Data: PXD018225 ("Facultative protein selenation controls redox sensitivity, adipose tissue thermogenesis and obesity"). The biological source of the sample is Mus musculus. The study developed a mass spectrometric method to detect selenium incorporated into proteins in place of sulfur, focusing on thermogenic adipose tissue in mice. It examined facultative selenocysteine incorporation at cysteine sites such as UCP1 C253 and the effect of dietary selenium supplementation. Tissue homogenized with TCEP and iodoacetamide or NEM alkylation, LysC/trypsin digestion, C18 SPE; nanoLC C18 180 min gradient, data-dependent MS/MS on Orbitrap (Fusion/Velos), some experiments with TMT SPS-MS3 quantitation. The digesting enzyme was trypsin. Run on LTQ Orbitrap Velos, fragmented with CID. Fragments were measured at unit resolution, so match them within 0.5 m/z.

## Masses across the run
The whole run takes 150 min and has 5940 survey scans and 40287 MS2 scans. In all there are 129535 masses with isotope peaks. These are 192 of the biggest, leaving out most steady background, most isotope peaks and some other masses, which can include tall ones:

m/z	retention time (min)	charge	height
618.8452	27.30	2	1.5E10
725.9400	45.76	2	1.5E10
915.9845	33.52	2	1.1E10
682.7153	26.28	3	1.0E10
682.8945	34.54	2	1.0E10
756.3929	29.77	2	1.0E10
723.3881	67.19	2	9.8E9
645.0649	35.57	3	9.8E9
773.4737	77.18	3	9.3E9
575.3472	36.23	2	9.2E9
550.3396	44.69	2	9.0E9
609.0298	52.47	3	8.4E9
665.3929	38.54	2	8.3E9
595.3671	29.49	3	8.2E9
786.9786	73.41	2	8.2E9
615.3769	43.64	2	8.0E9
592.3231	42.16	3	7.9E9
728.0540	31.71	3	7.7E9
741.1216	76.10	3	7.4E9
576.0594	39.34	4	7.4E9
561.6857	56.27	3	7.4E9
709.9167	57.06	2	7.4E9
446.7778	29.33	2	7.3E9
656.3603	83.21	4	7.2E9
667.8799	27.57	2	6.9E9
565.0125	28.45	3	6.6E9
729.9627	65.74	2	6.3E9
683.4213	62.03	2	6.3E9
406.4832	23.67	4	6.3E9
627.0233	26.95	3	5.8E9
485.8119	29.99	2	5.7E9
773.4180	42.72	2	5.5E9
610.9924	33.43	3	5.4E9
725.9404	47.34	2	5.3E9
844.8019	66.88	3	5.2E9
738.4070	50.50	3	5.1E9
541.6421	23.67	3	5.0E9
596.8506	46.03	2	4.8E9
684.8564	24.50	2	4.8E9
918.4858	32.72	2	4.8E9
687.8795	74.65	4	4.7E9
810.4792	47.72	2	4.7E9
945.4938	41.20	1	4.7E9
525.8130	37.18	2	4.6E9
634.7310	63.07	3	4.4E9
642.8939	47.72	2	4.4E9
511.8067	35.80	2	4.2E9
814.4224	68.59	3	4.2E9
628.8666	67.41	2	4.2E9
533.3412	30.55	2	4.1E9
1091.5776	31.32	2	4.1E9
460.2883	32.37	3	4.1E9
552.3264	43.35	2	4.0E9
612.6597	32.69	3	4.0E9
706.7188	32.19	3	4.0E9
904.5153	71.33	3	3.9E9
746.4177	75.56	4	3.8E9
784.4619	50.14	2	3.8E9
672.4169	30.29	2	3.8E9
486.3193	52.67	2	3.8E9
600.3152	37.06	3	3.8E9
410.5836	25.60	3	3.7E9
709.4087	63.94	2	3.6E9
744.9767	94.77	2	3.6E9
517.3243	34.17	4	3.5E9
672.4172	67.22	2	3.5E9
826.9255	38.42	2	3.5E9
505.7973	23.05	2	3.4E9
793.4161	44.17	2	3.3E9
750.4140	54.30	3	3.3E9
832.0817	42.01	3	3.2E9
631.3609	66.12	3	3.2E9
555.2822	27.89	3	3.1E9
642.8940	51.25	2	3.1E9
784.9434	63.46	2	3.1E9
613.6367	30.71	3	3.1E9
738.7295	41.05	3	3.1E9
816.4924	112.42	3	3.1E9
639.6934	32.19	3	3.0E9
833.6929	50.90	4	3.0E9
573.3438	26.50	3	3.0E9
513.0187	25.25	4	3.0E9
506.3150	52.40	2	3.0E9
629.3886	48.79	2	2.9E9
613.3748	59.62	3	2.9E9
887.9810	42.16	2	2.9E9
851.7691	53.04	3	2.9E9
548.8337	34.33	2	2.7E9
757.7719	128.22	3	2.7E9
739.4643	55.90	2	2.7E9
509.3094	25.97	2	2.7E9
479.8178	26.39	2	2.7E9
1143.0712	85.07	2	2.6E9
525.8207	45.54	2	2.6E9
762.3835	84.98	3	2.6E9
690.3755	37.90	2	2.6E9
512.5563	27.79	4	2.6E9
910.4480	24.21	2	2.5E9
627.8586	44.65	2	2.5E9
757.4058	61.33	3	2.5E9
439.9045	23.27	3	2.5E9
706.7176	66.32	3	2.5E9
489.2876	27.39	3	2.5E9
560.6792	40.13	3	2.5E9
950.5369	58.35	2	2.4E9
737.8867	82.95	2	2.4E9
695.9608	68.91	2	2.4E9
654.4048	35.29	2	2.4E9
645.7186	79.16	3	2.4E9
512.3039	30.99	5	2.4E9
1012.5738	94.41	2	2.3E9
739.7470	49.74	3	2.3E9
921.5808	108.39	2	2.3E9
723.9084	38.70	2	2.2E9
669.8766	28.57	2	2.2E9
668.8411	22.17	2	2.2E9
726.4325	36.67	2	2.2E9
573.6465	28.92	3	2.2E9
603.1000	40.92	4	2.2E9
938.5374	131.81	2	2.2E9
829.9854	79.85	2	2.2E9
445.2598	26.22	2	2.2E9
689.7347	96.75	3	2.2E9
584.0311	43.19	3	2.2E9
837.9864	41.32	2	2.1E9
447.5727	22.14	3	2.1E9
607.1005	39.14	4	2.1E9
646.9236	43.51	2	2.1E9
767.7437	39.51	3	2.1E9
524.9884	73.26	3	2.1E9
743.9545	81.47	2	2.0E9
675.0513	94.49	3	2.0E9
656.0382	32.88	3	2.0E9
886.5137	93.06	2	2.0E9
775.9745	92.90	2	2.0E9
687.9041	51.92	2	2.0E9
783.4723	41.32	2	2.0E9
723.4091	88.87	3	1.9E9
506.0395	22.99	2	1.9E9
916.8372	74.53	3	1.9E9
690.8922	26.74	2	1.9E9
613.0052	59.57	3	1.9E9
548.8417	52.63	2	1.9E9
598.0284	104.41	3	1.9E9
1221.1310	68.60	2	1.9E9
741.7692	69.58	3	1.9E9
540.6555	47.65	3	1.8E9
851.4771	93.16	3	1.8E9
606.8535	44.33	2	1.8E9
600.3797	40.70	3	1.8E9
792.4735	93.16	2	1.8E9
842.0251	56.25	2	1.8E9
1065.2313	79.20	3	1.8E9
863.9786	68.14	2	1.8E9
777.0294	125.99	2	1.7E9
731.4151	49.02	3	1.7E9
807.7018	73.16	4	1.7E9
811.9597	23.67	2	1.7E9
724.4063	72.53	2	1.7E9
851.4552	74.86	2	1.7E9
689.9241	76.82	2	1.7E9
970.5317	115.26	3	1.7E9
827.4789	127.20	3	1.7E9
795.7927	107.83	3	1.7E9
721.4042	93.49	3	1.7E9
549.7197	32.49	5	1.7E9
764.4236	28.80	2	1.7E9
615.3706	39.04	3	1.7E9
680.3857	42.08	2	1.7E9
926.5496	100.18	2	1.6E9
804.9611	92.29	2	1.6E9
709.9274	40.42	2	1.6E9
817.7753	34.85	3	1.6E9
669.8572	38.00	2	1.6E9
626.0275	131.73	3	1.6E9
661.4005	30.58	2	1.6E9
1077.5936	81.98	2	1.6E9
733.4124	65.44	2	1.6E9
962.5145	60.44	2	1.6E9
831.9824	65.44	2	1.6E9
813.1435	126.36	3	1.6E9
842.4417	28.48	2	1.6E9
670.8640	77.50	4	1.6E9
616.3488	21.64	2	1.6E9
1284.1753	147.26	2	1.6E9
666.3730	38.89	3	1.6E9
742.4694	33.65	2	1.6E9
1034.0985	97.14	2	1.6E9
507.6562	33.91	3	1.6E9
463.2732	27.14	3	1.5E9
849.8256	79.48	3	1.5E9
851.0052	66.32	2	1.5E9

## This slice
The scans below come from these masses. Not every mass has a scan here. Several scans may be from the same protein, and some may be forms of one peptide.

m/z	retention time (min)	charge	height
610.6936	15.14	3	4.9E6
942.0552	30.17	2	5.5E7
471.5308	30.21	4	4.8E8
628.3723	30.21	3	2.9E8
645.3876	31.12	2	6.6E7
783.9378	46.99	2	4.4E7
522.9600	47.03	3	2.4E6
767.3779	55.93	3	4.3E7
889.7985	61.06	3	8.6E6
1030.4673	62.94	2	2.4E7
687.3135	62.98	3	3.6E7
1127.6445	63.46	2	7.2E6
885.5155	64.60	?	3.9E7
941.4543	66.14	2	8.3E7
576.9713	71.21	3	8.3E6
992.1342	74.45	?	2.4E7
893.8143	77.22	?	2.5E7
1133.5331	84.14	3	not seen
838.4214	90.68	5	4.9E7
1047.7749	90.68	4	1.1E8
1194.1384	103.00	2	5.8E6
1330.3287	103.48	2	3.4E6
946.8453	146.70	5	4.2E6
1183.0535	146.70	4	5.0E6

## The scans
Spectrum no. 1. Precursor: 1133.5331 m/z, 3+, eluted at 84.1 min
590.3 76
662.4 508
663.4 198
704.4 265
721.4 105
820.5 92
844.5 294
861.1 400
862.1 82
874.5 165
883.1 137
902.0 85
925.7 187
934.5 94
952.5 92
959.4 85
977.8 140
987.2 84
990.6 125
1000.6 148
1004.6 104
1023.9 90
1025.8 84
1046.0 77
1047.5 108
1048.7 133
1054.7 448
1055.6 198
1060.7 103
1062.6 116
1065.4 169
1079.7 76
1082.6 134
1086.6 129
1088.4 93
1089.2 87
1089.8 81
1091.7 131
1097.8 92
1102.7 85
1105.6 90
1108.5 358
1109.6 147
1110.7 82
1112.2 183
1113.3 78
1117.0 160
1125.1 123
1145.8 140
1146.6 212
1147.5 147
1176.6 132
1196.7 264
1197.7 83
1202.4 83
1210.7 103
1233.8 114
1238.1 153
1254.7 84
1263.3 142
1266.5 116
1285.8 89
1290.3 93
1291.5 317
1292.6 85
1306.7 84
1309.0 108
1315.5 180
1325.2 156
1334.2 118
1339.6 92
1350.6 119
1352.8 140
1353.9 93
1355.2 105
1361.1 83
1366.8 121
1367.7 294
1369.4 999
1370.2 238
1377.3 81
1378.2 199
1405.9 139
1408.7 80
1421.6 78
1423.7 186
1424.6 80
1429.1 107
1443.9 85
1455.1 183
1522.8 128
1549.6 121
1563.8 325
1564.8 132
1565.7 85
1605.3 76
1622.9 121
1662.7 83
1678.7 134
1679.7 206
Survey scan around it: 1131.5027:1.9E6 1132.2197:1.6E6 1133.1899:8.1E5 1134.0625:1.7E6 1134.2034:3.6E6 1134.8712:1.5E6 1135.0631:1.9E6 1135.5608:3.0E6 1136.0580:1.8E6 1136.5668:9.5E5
Ranked matches:
* (+229.16)-NFVMVNLEDEEEPRDEDFSPDGGYIPR (secure, 99%)
Annotation: b3 at 590.3; y6 at 662.4; y6 iso1 at 663.4; b4 at 721.4; b5 at 820.5; y15 2+ at 861.1; y8 at 874.5; y16 2+ at 925.7; b6 at 934.5; b15 2+ at 1023.9; b7 at 1047.5; y18 2+ at 1054.7; b16-H2O 2+ at 1079.7; b16 2+ at 1088.4; y10 at 1108.5; y10 iso1 at 1109.6; y19 2+ at 1112.2; b8 or y20 2+ at 1176.6; b19 2+ at 1263.3; y22 2+ at 1290.3; b9 at 1291.5; b9 iso1 at 1292.6; y23 2+ at 1339.6; y12 at 1352.8; y12 iso1 at 1353.9; b21 2+ at 1369.4; b11 at 1549.6; b25 2+ at 1563.8; b12 at 1678.7

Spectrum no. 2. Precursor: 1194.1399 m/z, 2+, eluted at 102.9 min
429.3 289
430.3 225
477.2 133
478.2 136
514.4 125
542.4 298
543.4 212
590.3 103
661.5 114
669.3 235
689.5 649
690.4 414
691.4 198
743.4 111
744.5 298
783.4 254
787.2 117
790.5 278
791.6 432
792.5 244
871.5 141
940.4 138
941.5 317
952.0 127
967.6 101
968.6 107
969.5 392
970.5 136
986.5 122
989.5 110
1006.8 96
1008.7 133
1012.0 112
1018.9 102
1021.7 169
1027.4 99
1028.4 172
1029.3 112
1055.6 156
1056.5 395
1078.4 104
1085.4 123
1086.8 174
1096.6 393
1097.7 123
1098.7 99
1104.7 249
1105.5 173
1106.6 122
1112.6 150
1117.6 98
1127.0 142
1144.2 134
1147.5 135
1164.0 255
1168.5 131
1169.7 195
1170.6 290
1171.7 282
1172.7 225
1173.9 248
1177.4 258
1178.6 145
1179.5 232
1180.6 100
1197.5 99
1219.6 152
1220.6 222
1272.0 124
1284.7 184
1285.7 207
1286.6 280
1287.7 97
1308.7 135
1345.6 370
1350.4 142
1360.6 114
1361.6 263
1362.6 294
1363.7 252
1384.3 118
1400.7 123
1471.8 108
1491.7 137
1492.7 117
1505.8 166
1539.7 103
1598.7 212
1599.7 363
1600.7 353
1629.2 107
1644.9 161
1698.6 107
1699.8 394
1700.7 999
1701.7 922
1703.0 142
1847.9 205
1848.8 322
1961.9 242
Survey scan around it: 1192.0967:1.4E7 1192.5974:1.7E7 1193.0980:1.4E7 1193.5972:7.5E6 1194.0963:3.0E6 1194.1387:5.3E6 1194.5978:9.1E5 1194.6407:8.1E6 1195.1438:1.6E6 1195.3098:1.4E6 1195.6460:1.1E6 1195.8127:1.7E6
Ranked matches:
* (+229.16)-AQIFPMADDYTDSLITK(+229.16) (probable, 90%)
Annotation: b2 at 429.3; y2 at 477.2; a3 at 514.4; b3 at 542.4; y3 at 590.3; a4 at 661.5; b4 at 689.5; y5 at 790.5; y8 at 1169.7; y9 at 1284.7

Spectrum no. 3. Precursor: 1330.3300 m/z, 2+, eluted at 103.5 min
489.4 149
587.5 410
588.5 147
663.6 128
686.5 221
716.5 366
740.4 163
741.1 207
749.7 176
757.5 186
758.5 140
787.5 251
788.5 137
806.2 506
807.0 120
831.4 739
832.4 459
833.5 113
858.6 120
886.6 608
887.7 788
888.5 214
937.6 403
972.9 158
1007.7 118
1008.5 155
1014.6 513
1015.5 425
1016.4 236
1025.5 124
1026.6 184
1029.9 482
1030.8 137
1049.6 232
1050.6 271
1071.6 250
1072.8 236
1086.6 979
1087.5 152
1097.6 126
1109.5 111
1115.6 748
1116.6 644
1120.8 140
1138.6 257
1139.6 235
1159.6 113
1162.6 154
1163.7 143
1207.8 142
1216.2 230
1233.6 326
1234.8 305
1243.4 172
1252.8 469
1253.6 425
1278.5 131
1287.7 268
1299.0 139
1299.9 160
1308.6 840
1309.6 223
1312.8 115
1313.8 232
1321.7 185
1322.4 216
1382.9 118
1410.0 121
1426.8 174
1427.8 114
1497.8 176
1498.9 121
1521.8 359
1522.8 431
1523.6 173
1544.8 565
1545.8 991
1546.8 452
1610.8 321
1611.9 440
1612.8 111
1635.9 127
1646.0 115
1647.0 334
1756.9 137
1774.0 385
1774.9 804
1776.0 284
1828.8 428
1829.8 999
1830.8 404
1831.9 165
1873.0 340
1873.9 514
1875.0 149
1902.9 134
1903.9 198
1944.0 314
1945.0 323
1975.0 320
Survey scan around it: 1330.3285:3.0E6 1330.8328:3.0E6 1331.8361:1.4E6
Ranked matches:
* (+229.16)-K(+229.16)VAEQTPLTALYVANLIK(+229.16) (secure, 99%)
Annotation: y2 at 489.4; b1 at 587.5; b1 iso1 at 588.5; b2 at 686.5; y4 at 716.5; b3-NH3 at 740.4; b3 at 757.5; y5 at 787.5; y5 iso1 at 788.5; b11 2+ at 806.2; a4 at 858.6; y6 or b4 at 886.6; y14 2+ or b12 2+ at 887.7; b5 at 1014.6; b15 2+ at 1029.9; y7 at 1049.6; b6-H2O at 1097.6; b6 at 1115.6; b6 iso1 at 1116.6; y8 at 1162.6; y8 iso1 at 1163.7; y9 at 1233.6; y9 iso1 at 1234.8; b9 at 1426.8; b9 iso1 at 1427.8; b10 at 1497.8; b10 iso1 at 1498.9; y12 at 1544.8; b11 at 1610.8; y13 at 1646.0; b12-NH3 or y14-NH3 at 1756.9; y14 at 1774.0; b13 at 1873.0; y15 at 1902.9; b14 at 1944.0; b14 iso1 at 1945.0

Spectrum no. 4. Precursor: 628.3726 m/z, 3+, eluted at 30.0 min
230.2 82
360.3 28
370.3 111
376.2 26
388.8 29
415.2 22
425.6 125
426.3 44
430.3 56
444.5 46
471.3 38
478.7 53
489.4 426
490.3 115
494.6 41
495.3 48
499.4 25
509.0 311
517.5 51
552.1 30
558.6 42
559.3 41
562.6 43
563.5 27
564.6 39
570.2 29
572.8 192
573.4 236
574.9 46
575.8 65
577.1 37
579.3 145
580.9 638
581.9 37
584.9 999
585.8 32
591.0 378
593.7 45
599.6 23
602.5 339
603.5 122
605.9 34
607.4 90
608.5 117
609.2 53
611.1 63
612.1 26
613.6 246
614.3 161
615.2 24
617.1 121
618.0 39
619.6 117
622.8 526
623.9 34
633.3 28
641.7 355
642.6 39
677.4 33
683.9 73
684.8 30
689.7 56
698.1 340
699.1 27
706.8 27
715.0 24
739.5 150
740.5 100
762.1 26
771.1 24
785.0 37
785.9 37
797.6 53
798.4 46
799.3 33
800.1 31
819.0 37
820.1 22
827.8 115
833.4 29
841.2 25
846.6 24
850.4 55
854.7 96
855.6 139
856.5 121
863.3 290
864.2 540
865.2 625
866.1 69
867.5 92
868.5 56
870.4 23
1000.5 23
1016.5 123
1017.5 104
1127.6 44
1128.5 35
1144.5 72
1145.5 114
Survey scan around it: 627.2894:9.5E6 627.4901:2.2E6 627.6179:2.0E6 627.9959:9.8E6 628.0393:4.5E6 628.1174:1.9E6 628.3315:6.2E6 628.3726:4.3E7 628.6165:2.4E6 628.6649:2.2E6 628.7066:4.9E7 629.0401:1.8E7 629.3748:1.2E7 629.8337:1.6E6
Ranked matches:
* (+229.16)-LREQMEQHLK(+229.16)L (secure, 99%)
Annotation: y2 at 489.4; y2 iso1 at 490.3; b2 at 499.4; b6 2+ at 509.0; b7 2+ at 572.8; b10 3+ at 584.9; y3 at 602.5; y3 iso1 at 603.5; y8-H2O 2+ at 619.6; b8 2+ at 641.7; b9 2+ at 698.1; y4 at 739.5; y5 at 867.5; y5 iso1 at 868.5; b6 at 1016.5; b7 at 1144.5

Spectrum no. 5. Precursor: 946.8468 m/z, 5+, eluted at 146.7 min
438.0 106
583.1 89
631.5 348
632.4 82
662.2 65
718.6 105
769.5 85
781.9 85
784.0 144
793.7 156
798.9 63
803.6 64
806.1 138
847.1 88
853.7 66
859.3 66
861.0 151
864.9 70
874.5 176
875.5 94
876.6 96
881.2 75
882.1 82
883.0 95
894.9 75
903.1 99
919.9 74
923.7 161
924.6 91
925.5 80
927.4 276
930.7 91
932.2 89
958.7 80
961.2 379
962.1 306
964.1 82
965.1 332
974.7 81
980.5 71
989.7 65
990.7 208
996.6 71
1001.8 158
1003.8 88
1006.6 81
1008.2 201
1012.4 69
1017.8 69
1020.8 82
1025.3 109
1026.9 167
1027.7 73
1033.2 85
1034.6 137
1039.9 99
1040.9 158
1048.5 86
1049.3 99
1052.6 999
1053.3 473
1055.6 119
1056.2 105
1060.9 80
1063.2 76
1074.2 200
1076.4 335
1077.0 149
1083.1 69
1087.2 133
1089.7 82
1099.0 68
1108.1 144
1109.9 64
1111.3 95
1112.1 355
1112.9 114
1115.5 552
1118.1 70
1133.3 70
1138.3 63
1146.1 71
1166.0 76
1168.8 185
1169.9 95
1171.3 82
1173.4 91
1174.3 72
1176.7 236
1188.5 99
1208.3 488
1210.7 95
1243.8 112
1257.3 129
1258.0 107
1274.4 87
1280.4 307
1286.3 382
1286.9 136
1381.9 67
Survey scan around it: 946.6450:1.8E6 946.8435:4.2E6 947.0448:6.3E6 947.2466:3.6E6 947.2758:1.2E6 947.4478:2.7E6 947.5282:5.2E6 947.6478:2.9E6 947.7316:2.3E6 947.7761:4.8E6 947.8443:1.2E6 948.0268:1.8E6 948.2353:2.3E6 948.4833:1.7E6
Ranked matches:
* (+229.16)-FAESTEISELSHNFVMVNLEDEEEPRDEDFSPDGGYIPR isolated at M+1 (uncertain, 45%)
* other (uncertain, 55%)
Annotation: y8 2+ at 438.0; y6 at 662.2; y8 at 874.5; y8 iso1 at 875.5; b15 2+ or y9 at 961.2; b17 2+ at 1076.4; y19 2+ at 1112.1; b18 2+ at 1133.3; y20 2+ at 1176.7; b29 3+ at 1208.3; b31 3+ at 1286.3

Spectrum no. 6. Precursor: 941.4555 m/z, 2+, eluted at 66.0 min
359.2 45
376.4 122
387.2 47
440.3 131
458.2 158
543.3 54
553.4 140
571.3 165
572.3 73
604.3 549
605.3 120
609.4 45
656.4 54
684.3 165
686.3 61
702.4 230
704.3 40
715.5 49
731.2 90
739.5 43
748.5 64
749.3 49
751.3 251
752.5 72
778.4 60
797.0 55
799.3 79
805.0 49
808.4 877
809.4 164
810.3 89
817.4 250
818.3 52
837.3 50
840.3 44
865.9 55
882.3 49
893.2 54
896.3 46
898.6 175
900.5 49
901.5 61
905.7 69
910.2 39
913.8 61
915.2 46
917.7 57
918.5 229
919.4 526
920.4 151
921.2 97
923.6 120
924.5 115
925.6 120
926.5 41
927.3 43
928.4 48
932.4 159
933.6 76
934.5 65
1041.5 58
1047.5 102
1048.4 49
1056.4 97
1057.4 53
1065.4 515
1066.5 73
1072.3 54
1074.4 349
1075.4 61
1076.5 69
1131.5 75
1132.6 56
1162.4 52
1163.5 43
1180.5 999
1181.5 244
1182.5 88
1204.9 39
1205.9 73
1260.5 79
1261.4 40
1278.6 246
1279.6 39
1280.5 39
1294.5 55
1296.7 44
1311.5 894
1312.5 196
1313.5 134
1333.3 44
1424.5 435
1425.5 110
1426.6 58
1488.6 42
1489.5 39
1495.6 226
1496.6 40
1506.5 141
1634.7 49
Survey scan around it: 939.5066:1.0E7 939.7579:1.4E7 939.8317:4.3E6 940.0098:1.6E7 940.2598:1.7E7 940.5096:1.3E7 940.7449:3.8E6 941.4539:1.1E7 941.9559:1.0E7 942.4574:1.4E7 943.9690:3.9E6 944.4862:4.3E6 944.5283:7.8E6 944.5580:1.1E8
Ranked matches:
* TGDIALMDEQGFC(+125.05)K(+229.16) (secure, 99%)
Annotation: y1 at 376.4; b4 at 387.2; b5-H2O at 440.3; b5 at 458.2; a6 at 543.3; b6-H2O at 553.4; b6 at 571.3; b6 iso1 at 572.3; y2 at 604.3; y2 iso1 at 605.3; y8 2+ at 656.4; b7-H2O at 684.3; b7 at 702.4; y3 at 751.3; y3 iso1 at 752.5; b8-H2O at 799.3; y11 2+ at 805.0; y4 at 808.4; y4 iso1 at 809.4; b8 at 817.4; b8 iso1 at 818.3; y5-H2O at 918.5; y5-NH3 at 919.4; y5-NH3 iso1 at 920.4; b9-H2O at 928.4; p-H2O 2+ at 932.4; y6-H2O at 1047.5; b10-H2O at 1056.4; y6 at 1065.4; y6 iso1 at 1066.5; b10 at 1074.4; b10 iso1 at 1075.4; b11 at 1131.5; b11 iso1 at 1132.6; y7-H2O at 1162.4; y7 at 1180.5; y7 iso1 at 1181.5; b12-H2O at 1260.5; b12 at 1278.6; b12 iso1 at 1279.6; y8-NH3 at 1294.5; y8 at 1311.5; y8 iso1 at 1312.5; y9 at 1424.5; y9 iso1 at 1425.5; b13-H2O at 1488.6; y10 at 1495.6; y10 iso1 at 1496.6; b13 at 1506.5

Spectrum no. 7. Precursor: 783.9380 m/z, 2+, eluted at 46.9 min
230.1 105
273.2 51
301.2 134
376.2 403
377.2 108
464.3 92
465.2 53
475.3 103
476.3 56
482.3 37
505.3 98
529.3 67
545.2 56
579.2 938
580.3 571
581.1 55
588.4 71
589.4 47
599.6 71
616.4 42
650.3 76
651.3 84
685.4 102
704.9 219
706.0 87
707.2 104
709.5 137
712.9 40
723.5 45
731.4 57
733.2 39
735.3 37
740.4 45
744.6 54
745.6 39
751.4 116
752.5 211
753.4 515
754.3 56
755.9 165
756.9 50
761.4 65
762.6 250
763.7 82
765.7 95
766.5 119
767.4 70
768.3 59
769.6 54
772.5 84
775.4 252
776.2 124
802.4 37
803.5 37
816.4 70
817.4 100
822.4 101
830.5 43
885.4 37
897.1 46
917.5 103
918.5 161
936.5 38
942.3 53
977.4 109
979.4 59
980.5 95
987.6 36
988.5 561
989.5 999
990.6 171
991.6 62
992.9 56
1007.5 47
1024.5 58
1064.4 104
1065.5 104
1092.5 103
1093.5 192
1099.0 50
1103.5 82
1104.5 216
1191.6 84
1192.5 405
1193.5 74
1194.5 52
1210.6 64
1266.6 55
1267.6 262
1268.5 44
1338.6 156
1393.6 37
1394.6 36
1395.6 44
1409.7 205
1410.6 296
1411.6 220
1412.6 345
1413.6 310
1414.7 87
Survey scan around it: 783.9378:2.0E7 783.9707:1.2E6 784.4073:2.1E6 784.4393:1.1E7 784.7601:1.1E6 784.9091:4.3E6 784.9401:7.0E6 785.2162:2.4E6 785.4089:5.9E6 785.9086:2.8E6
Ranked matches:
* (+229.16)-AYDATC(+125.05)LVK(+229.16) (secure, 99%)
Annotation: a1 at 273.2; b1 at 301.2; y1 at 376.2; y1 iso1 at 377.2; b2 at 464.3; y2 at 475.3; b3 at 579.2; y3 at 588.4; b4 at 650.3; b5 at 751.4; y4 at 816.4; y5 at 917.5; b6 at 979.4; y6 at 988.5; b7 at 1092.5; y7 at 1103.5; b8 at 1191.6; y8 at 1266.6

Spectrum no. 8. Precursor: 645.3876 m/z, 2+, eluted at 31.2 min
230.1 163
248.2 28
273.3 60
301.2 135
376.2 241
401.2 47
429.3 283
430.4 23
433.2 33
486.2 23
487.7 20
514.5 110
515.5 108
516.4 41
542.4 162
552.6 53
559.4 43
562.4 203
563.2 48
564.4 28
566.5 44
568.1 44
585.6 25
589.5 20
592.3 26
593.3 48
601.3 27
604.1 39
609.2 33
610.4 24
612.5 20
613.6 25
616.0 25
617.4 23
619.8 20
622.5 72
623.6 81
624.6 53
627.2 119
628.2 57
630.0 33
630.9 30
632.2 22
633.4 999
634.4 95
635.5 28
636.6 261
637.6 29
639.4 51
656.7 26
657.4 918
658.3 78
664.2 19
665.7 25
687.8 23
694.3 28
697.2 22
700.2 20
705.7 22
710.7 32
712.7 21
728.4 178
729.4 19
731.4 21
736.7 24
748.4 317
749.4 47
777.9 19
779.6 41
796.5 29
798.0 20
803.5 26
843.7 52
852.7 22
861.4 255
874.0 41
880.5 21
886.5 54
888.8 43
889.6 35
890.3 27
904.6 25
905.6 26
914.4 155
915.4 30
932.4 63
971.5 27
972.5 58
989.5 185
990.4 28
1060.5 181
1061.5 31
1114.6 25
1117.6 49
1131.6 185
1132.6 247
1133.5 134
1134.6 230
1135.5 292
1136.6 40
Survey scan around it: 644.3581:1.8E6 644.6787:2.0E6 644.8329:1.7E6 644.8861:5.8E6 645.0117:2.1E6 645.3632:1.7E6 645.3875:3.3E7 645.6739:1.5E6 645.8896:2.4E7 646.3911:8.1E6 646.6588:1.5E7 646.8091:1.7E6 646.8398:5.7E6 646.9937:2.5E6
Ranked matches:
* (+229.16)-AQIDAWK(+229.16) (secure, 99%)
Annotation: a1 at 273.3; b1 at 301.2; y1 at 376.2; a2 at 401.2; b2 at 429.3; b2 iso1 at 430.4; b3 at 542.4; y2 at 562.4; y2 iso1 at 563.2; y3 at 633.4; y3 iso1 at 634.4; p-H2O 2+ at 636.6; b4-H2O at 639.4; b4 at 657.4; b4 iso1 at 658.3; b5 at 728.4; b5 iso1 at 729.4; y4-NH3 at 731.4; y4 at 748.4; y4 iso1 at 749.4; y5 at 861.4; a6 at 886.5; b6 at 914.4; b6 iso1 at 915.4; y6-H2O at 971.5; y6-NH3 at 972.5; y6 at 989.5; y6 iso1 at 990.4

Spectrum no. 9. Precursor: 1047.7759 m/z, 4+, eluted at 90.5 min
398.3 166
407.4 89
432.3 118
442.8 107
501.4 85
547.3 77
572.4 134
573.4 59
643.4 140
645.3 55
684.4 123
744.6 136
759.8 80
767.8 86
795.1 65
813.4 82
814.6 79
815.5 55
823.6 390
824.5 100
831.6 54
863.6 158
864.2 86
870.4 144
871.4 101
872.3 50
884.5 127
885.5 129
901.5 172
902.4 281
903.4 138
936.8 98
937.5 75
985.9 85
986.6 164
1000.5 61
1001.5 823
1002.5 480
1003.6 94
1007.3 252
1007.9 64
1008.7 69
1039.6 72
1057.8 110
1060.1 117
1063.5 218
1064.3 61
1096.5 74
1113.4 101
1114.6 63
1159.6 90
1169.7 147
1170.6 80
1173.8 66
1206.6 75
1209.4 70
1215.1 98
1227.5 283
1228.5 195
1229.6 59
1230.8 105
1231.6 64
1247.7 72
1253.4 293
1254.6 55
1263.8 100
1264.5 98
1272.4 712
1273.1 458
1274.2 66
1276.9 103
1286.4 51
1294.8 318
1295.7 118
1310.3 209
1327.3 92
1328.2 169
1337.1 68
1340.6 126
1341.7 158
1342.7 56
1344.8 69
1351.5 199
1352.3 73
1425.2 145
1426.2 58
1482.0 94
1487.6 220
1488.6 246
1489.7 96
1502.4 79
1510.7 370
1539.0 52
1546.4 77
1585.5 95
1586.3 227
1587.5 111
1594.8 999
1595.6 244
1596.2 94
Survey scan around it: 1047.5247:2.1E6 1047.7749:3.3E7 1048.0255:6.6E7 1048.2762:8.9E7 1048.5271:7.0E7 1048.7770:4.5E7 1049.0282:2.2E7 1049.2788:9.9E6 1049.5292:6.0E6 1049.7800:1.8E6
Ranked matches:
* (+229.16)-LSAAATSAVPAPNHQPEVFC(+125.05)NQIFINNEWHDAVSR (secure, 99%)
Annotation: y4 at 432.3; b3 at 501.4; y5 at 547.3; b4 at 572.4; b4 iso1 at 573.4; b5 at 643.4; y6 at 684.4; b6 or y12 2+ at 744.6; b7-H2O at 813.4; b15 2+ at 823.6; b7 at 831.6; y7 at 870.4; y7 iso1 at 871.4; b8-H2O at 884.5; b8 at 902.4; b8 iso1 at 903.4; b17 2+ or y22 3+ at 936.8; b18 2+ at 985.9; b9 at 1001.5; b9 iso1 at 1002.5; y24 3+ at 1007.3; y9 at 1113.4; y9 iso1 at 1114.6; b11 at 1169.7; b11 iso1 at 1170.6; b20 2+ at 1173.8; y10-H2O at 1209.4; y10 at 1227.5; y10 iso1 at 1228.5; b21 2+ at 1230.8; y20 2+ at 1272.4; b22 2+ at 1294.8; y11 at 1340.6; b23 2+ at 1351.5; y12 at 1487.6; y12 iso1 at 1488.6; y24 2+ at 1510.7

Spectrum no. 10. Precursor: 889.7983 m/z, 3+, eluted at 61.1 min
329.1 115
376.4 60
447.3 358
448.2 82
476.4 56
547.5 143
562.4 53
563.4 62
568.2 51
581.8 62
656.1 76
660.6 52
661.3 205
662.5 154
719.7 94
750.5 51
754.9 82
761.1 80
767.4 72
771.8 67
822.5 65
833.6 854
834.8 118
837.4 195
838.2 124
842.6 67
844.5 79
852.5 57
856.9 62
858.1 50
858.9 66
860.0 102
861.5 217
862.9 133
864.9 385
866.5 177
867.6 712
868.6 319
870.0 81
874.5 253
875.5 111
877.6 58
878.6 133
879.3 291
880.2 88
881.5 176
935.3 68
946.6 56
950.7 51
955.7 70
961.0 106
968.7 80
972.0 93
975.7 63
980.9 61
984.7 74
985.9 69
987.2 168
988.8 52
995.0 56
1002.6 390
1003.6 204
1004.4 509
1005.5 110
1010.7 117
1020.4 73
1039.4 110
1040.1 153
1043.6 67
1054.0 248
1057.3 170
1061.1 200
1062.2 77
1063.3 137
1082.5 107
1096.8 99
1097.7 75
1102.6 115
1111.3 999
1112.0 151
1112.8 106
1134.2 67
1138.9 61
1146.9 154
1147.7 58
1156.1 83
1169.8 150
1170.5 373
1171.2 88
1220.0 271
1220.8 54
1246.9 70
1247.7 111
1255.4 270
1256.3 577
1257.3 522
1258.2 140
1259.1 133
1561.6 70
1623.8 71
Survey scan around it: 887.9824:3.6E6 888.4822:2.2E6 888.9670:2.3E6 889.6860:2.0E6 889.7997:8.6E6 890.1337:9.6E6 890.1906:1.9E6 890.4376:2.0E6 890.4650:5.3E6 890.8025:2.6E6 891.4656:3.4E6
Ranked matches:
* (+229.16)-VFANPEDC(+125.05)AGFGK(+229.16)GEN(+0.98)AK(+229.16) (secure, 98%)
Annotation: b1 at 329.1; y1 at 376.4; y2 at 447.3; y2 iso1 at 448.2; b2 at 476.4; b3 at 547.5; y3 at 562.4; b4 at 661.3; y10 2+ at 719.7; y11 2+ at 833.6; y13 2+ at 955.7; y14-H2O 2+ at 995.0; b7 at 1002.6; b7 iso1 at 1003.6; y14 2+ at 1004.4; b15 2+ at 1054.0; y15 2+ at 1061.1; y16 2+ at 1096.8; b16 2+ at 1111.3; b17 2+ at 1146.9; y17 2+ at 1170.5

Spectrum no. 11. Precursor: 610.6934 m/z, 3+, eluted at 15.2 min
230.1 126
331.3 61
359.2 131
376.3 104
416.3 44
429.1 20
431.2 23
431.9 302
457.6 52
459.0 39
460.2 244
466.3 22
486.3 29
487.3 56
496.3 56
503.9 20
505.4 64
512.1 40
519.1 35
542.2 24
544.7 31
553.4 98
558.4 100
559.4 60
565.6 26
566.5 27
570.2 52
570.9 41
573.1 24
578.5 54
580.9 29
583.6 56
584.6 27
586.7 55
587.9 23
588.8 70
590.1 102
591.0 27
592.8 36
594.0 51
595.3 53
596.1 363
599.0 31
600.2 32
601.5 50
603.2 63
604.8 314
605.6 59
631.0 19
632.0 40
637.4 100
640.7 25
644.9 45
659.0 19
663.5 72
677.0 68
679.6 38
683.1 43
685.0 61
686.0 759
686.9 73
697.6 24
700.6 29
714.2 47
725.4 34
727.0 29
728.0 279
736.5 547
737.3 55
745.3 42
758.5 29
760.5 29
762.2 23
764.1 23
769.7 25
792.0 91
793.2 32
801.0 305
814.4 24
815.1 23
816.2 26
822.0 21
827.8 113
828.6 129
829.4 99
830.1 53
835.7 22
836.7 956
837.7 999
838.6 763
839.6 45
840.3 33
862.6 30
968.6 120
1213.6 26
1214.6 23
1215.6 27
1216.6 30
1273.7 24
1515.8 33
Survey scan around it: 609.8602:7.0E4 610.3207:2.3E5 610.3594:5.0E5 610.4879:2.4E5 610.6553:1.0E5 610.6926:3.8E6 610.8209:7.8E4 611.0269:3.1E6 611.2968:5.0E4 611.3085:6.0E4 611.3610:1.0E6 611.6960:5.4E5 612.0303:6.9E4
Ranked matches:
* (+229.16)-ETPPANEK(+229.16)EK(+229.16) (secure, 99%)
Annotation: a1 at 331.3; b1 at 359.2; y1 at 376.3; y3 2+ at 431.9; b2 at 460.2; y2 at 505.4; y5 2+ at 553.4; p-H2O 3+ at 604.8; y7 2+ at 637.4; b8 2+ at 663.5; y8 2+ at 686.0; b5 at 725.4; y9 2+ at 736.5; y3 at 862.6; b7 at 968.6; y7 at 1273.7

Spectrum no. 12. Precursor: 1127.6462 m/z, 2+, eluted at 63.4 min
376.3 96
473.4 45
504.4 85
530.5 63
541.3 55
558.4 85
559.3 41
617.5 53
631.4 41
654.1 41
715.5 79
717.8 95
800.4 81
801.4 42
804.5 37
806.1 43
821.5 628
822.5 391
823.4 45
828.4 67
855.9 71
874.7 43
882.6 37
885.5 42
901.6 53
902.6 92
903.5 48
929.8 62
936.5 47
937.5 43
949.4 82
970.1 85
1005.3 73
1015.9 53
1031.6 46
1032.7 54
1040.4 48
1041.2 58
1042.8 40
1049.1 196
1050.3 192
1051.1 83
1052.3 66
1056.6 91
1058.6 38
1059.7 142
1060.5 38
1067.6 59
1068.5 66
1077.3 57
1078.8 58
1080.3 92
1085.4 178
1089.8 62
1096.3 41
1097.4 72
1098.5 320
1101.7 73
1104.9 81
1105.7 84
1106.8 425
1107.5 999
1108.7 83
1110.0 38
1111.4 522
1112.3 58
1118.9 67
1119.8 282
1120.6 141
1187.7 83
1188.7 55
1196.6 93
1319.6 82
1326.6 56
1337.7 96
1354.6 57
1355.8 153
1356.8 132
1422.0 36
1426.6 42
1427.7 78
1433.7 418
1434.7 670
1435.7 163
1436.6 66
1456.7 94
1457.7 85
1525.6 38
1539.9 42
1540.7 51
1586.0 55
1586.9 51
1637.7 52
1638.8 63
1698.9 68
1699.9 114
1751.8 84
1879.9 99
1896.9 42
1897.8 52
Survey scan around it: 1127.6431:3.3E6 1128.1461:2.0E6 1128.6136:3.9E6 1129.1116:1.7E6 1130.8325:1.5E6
Ranked matches:
* (+229.16)-QK(+229.16)ITEEMDGFLQK(+229.16) (secure, 99%)
Annotation: y1 at 376.3; y2 at 504.4; y3 at 617.5; b2 at 715.5; a3 at 800.4; y5-NH3 at 804.5; y5 at 821.5; y5 iso1 at 822.5; b3 at 828.4; a4 at 901.6; b4 at 929.8; y6 at 936.5; y12 2+ at 949.4; b5 at 1058.6; y7 at 1067.6; b6 at 1187.7; b6 iso1 at 1188.7; y8 at 1196.6; y10 at 1426.6; b8 at 1433.7; y11 at 1539.9; b10 at 1637.7; b10 iso1 at 1638.8; y12-NH3 at 1879.9

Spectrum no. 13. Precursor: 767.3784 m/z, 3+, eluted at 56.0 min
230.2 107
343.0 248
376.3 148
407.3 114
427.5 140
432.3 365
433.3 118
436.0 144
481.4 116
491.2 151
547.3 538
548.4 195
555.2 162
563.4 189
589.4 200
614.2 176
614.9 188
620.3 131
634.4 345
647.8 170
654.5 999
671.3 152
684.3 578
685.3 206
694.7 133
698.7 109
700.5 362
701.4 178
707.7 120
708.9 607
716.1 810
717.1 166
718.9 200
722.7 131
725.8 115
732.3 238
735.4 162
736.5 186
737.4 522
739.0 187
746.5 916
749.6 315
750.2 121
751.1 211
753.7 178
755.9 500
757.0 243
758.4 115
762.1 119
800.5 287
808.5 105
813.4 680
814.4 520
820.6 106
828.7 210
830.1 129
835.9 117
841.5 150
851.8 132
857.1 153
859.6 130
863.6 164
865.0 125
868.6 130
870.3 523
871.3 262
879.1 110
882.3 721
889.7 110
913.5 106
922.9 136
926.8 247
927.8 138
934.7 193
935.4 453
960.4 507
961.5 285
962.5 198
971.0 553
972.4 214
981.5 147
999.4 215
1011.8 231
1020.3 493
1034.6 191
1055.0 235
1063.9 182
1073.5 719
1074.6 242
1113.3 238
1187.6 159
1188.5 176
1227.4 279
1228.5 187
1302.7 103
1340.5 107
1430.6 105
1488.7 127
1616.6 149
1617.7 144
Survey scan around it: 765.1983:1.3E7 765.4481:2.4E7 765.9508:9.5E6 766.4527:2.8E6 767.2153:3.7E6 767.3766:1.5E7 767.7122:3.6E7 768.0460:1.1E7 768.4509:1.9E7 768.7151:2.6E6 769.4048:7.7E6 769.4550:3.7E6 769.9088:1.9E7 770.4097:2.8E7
Against scan 9, this peptide measures about 1887.96 Da lighter. Shared peaks include that scan's y4, y5, y6, y7, y9, y10 and y11.
Ranked matches:
* (+229.16)-C(+125.05)NQIFINNEWHDAVSR (secure, 99%)
Annotation: y4 at 432.3; y4 iso1 at 433.3; y5 at 547.3; y5 iso1 at 548.4; b2-NH3 at 555.2; y10 2+ at 614.2; y6 at 684.3; y6 iso1 at 685.3; b3 at 700.5; b3 iso1 at 701.4; b9 2+ at 716.1; b4 at 813.4; y14 2+ at 865.0; y7 at 870.3; y7 iso1 at 871.3; b12 2+ at 935.4; b5 at 960.4; b5 iso1 at 961.5; y8 at 999.4; b14 2+ at 1020.3; b15 2+ at 1063.9; b6 at 1073.5; b6 iso1 at 1074.6; y9 at 1113.3; b7 at 1187.6; y10 at 1227.4; y10 iso1 at 1228.5; y11 at 1340.5; b9 at 1430.6; b10 at 1616.6; b10 iso1 at 1617.7

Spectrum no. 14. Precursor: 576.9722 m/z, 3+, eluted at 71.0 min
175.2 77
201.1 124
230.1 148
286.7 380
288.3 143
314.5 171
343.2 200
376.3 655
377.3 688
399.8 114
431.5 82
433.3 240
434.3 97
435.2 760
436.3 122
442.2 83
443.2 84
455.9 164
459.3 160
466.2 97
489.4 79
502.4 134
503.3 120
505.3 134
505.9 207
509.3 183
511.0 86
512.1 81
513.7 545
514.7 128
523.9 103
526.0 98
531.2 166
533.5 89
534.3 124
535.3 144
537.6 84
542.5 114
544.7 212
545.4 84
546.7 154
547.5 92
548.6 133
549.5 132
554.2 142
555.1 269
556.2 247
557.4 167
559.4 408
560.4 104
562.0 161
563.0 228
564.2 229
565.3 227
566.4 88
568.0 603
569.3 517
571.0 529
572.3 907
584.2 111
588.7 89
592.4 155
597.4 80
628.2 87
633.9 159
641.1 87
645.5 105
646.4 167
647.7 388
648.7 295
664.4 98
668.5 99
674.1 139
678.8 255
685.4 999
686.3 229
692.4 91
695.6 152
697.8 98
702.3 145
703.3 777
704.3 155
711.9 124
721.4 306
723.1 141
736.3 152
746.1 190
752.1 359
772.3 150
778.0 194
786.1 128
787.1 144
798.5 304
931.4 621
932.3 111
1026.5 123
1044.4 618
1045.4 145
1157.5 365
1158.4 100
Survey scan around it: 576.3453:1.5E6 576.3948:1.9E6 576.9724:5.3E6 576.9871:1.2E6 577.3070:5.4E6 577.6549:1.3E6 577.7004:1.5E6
Ranked matches:
* (+229.16)-TQDEC(+125.05)ILHFLR (secure, 99%)
Annotation: y1 at 175.2; y4 2+ at 286.7; y2 at 288.3; y6 2+ at 399.8; y3 at 435.2; y3 iso1 at 436.3; b2-NH3 at 442.2; b2 at 459.3; b5 2+ at 466.2; y7 2+ or b6-H2O 2+ at 513.7; p-H2O 3+ at 571.0; y4 at 572.3; b8 2+ at 647.7; y5 at 685.4; y5 iso1 at 686.3; b4 at 703.3; b4 iso1 at 704.3; b9 2+ at 721.4; b10 2+ at 778.0; y6 at 798.5; b5 at 931.4; b5 iso1 at 932.3; y7 at 1026.5; b6 at 1044.4; b6 iso1 at 1045.4; b7 at 1157.5; b7 iso1 at 1158.4

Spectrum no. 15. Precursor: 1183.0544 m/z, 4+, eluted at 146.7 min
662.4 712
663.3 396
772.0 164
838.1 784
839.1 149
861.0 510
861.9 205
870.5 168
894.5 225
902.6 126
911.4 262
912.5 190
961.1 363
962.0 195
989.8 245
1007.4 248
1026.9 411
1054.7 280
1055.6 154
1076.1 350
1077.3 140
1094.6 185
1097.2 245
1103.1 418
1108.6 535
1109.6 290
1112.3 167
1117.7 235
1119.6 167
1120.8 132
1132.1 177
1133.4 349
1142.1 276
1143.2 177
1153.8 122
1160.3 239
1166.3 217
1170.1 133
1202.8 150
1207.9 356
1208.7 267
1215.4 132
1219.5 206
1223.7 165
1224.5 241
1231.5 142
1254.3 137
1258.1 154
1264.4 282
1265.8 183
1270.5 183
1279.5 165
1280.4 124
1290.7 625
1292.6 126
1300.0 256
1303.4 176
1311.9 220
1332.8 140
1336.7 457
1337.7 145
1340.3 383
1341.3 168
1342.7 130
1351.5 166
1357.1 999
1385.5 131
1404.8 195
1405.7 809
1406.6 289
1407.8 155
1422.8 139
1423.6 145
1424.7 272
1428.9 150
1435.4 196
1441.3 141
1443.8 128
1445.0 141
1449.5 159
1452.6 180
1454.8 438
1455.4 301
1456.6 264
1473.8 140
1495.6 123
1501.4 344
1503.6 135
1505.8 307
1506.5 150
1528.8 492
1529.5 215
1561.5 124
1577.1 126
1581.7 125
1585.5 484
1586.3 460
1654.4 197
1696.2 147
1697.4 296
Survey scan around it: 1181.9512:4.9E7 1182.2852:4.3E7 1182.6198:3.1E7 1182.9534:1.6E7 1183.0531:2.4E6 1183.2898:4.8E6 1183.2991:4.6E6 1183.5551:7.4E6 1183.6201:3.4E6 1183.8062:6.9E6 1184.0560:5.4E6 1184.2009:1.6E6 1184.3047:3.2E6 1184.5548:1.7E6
Relative to scan 1, this peptide measures about 1330.61 Da heavier. The peaks in common include that scan's y6, y10 and y19 2+.
Ranked matches:
* (+229.16)-FAESTEISELSHNFVMVNLEDEEEPRDEDFSPDGGYIPR (secure, 99%)
Annotation: y6 at 662.4; y6 iso1 at 663.3; b13 2+ at 838.1; b6 at 894.5; b14 2+ at 911.4; b15 2+ at 961.1; b7 at 1007.4; b16 2+ at 1026.9; b17 2+ at 1076.1; b8 at 1094.6; y28 3+ or y19-H2O 2+ at 1103.1; y10 at 1108.6; y10 iso1 at 1109.6; y19 2+ at 1112.3; b18 2+ at 1133.4; b29 3+ at 1207.9; y11 or b9 at 1223.7; b20 2+ at 1254.3; b21 2+ at 1311.9; b10 at 1336.7; b10 iso1 at 1337.7; b11 at 1423.6; y25 2+ at 1454.8; y27 2+ at 1585.5; y29 2+ at 1697.4

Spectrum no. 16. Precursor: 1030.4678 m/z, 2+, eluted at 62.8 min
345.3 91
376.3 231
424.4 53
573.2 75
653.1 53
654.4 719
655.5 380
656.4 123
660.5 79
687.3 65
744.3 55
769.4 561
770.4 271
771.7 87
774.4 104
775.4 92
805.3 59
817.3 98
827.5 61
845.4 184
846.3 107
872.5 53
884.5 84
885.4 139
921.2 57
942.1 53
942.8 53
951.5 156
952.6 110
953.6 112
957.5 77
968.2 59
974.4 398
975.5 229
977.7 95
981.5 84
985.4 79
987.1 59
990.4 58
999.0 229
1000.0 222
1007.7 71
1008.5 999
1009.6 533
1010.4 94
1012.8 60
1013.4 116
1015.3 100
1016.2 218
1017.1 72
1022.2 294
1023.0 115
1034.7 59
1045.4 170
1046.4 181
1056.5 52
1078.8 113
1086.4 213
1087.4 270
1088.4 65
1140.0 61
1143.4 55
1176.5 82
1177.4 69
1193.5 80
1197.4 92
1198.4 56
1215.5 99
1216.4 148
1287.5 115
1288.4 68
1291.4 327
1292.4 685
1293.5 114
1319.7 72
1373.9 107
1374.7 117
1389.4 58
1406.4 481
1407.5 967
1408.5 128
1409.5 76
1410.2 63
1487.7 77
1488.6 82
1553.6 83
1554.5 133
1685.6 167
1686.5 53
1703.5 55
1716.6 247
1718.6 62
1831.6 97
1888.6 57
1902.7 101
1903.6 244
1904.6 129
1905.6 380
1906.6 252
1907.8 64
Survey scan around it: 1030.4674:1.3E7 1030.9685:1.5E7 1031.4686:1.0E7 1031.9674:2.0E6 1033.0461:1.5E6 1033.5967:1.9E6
Ranked matches:
* (+229.16)-DC(+125.05)NSAEAMDDFMK(+229.16) (secure, 99%)
Annotation: b1 at 345.3; y1 at 376.3; b2 at 573.2; y3 at 654.4; y3 iso1 at 655.5; b3 at 687.3; y11 2+ at 744.3; y4 at 769.4; y4 iso1 at 770.4; b4 at 774.4; a5 at 817.3; b5 at 845.4; b5 iso1 at 846.3; y5 at 884.5; b6-NH3 at 957.5; b6 at 974.4; b6 iso1 at 975.5; y6 at 1015.3; b7 at 1045.4; y7 at 1086.4; b8 at 1176.5; b8 iso1 at 1177.4; y8-H2O at 1197.4; y8-H2O iso1 at 1198.4; y8 at 1215.5; b9 at 1291.4; b10-NH3 at 1389.4; b10 at 1406.4; y11 at 1487.7; y11 iso1 at 1488.6; b11 at 1553.6

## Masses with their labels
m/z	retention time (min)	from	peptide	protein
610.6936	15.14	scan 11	(+229.16)-ETPPANEK(+229.16)EK(+229.16)	Alas1
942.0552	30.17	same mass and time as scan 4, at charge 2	(+229.16)-LREQMEQHLK(+229.16)L	Acsf2
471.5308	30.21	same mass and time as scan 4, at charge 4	(+229.16)-LREQMEQHLK(+229.16)L	Acsf2
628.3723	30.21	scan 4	(+229.16)-LREQMEQHLK(+229.16)L	Acsf2
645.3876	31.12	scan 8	(+229.16)-AQIDAWK(+229.16)	Acot4
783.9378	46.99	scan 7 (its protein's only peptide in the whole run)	(+229.16)-AYDATC(+125.05)LVK(+229.16)	Esd (rests on one peptide)
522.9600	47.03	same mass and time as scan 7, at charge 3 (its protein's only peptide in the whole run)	(+229.16)-AYDATC(+125.05)LVK(+229.16)	Esd (rests on one peptide)
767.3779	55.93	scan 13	(+229.16)-C(+125.05)NQIFINNEWHDAVSR	Aldh2
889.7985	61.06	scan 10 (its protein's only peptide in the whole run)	(+229.16)-VFANPEDC(+125.05)AGFGK(+229.16)GEN(+0.98)AK(+229.16)	Mgst1 (rests on one peptide)
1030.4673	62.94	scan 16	(+229.16)-DC(+125.05)NSAEAMDDFMK(+229.16)	Pfkfb3
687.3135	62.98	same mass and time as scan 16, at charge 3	(+229.16)-DC(+125.05)NSAEAMDDFMK(+229.16)	Pfkfb3
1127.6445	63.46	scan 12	(+229.16)-QK(+229.16)ITEEMDGFLQK(+229.16)	Pmm2
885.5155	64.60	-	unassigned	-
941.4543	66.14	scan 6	TGDIALMDEQGFC(+125.05)K(+229.16)	Acsf2
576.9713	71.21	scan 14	(+229.16)-TQDEC(+125.05)ILHFLR	Smarcc1 (or a close relative)
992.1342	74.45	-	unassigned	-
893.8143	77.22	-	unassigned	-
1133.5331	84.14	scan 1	(+229.16)-NFVMVNLEDEEEPRDEDFSPDGGYIPR	Txndc12
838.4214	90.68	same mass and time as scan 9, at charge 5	(+229.16)-LSAAATSAVPAPNHQPEVFC(+125.05)NQIFINNEWHDAVSR	Aldh2
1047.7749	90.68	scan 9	(+229.16)-LSAAATSAVPAPNHQPEVFC(+125.05)NQIFINNEWHDAVSR	Aldh2
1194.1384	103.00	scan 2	(+229.16)-AQIFPMADDYTDSLITK(+229.16)	Alas1
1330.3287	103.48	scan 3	(+229.16)-K(+229.16)VAEQTPLTALYVANLIK(+229.16)	Aldh2
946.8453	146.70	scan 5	(+229.16)-FAESTEISELSHNFVMVNLEDEEEPRDEDFSPDGGYIPR isolated at M+1 (only a guess)	Txndc12, if the peptide is right
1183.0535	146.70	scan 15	(+229.16)-FAESTEISELSHNFVMVNLEDEEEPRDEDFSPDGGYIPR	Txndc12

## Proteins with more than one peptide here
- Scans 1 and 15: 2 peptides of Thioredoxin domain-containing protein 12 (Txndc12, Q9CQU0). These scans cover residues 74-112 of its 170 residues. Scan 5 may belong here too.
- Scans 2 and 11: 2 peptides of 5-aminolevulinate synthase, non-specific, mitochondrial (Alas1, Q8VC19). These scans cover residues 60-69 and 228-244 of its 642 residues.
- Scans 3, 9 and 13: 3 peptides of Aldehyde dehydrogenase, mitochondrial (Aldh2, P47738). These scans cover residues 19-53 and 211-228 of its 519 residues.
- Scans 4 and 6: 2 peptides of Medium-chain acyl-CoA ligase ACSF2, mitochondrial (Acsf2, Q8VCW8). These scans cover residues 491-504 and 605-615 of its 615 residues.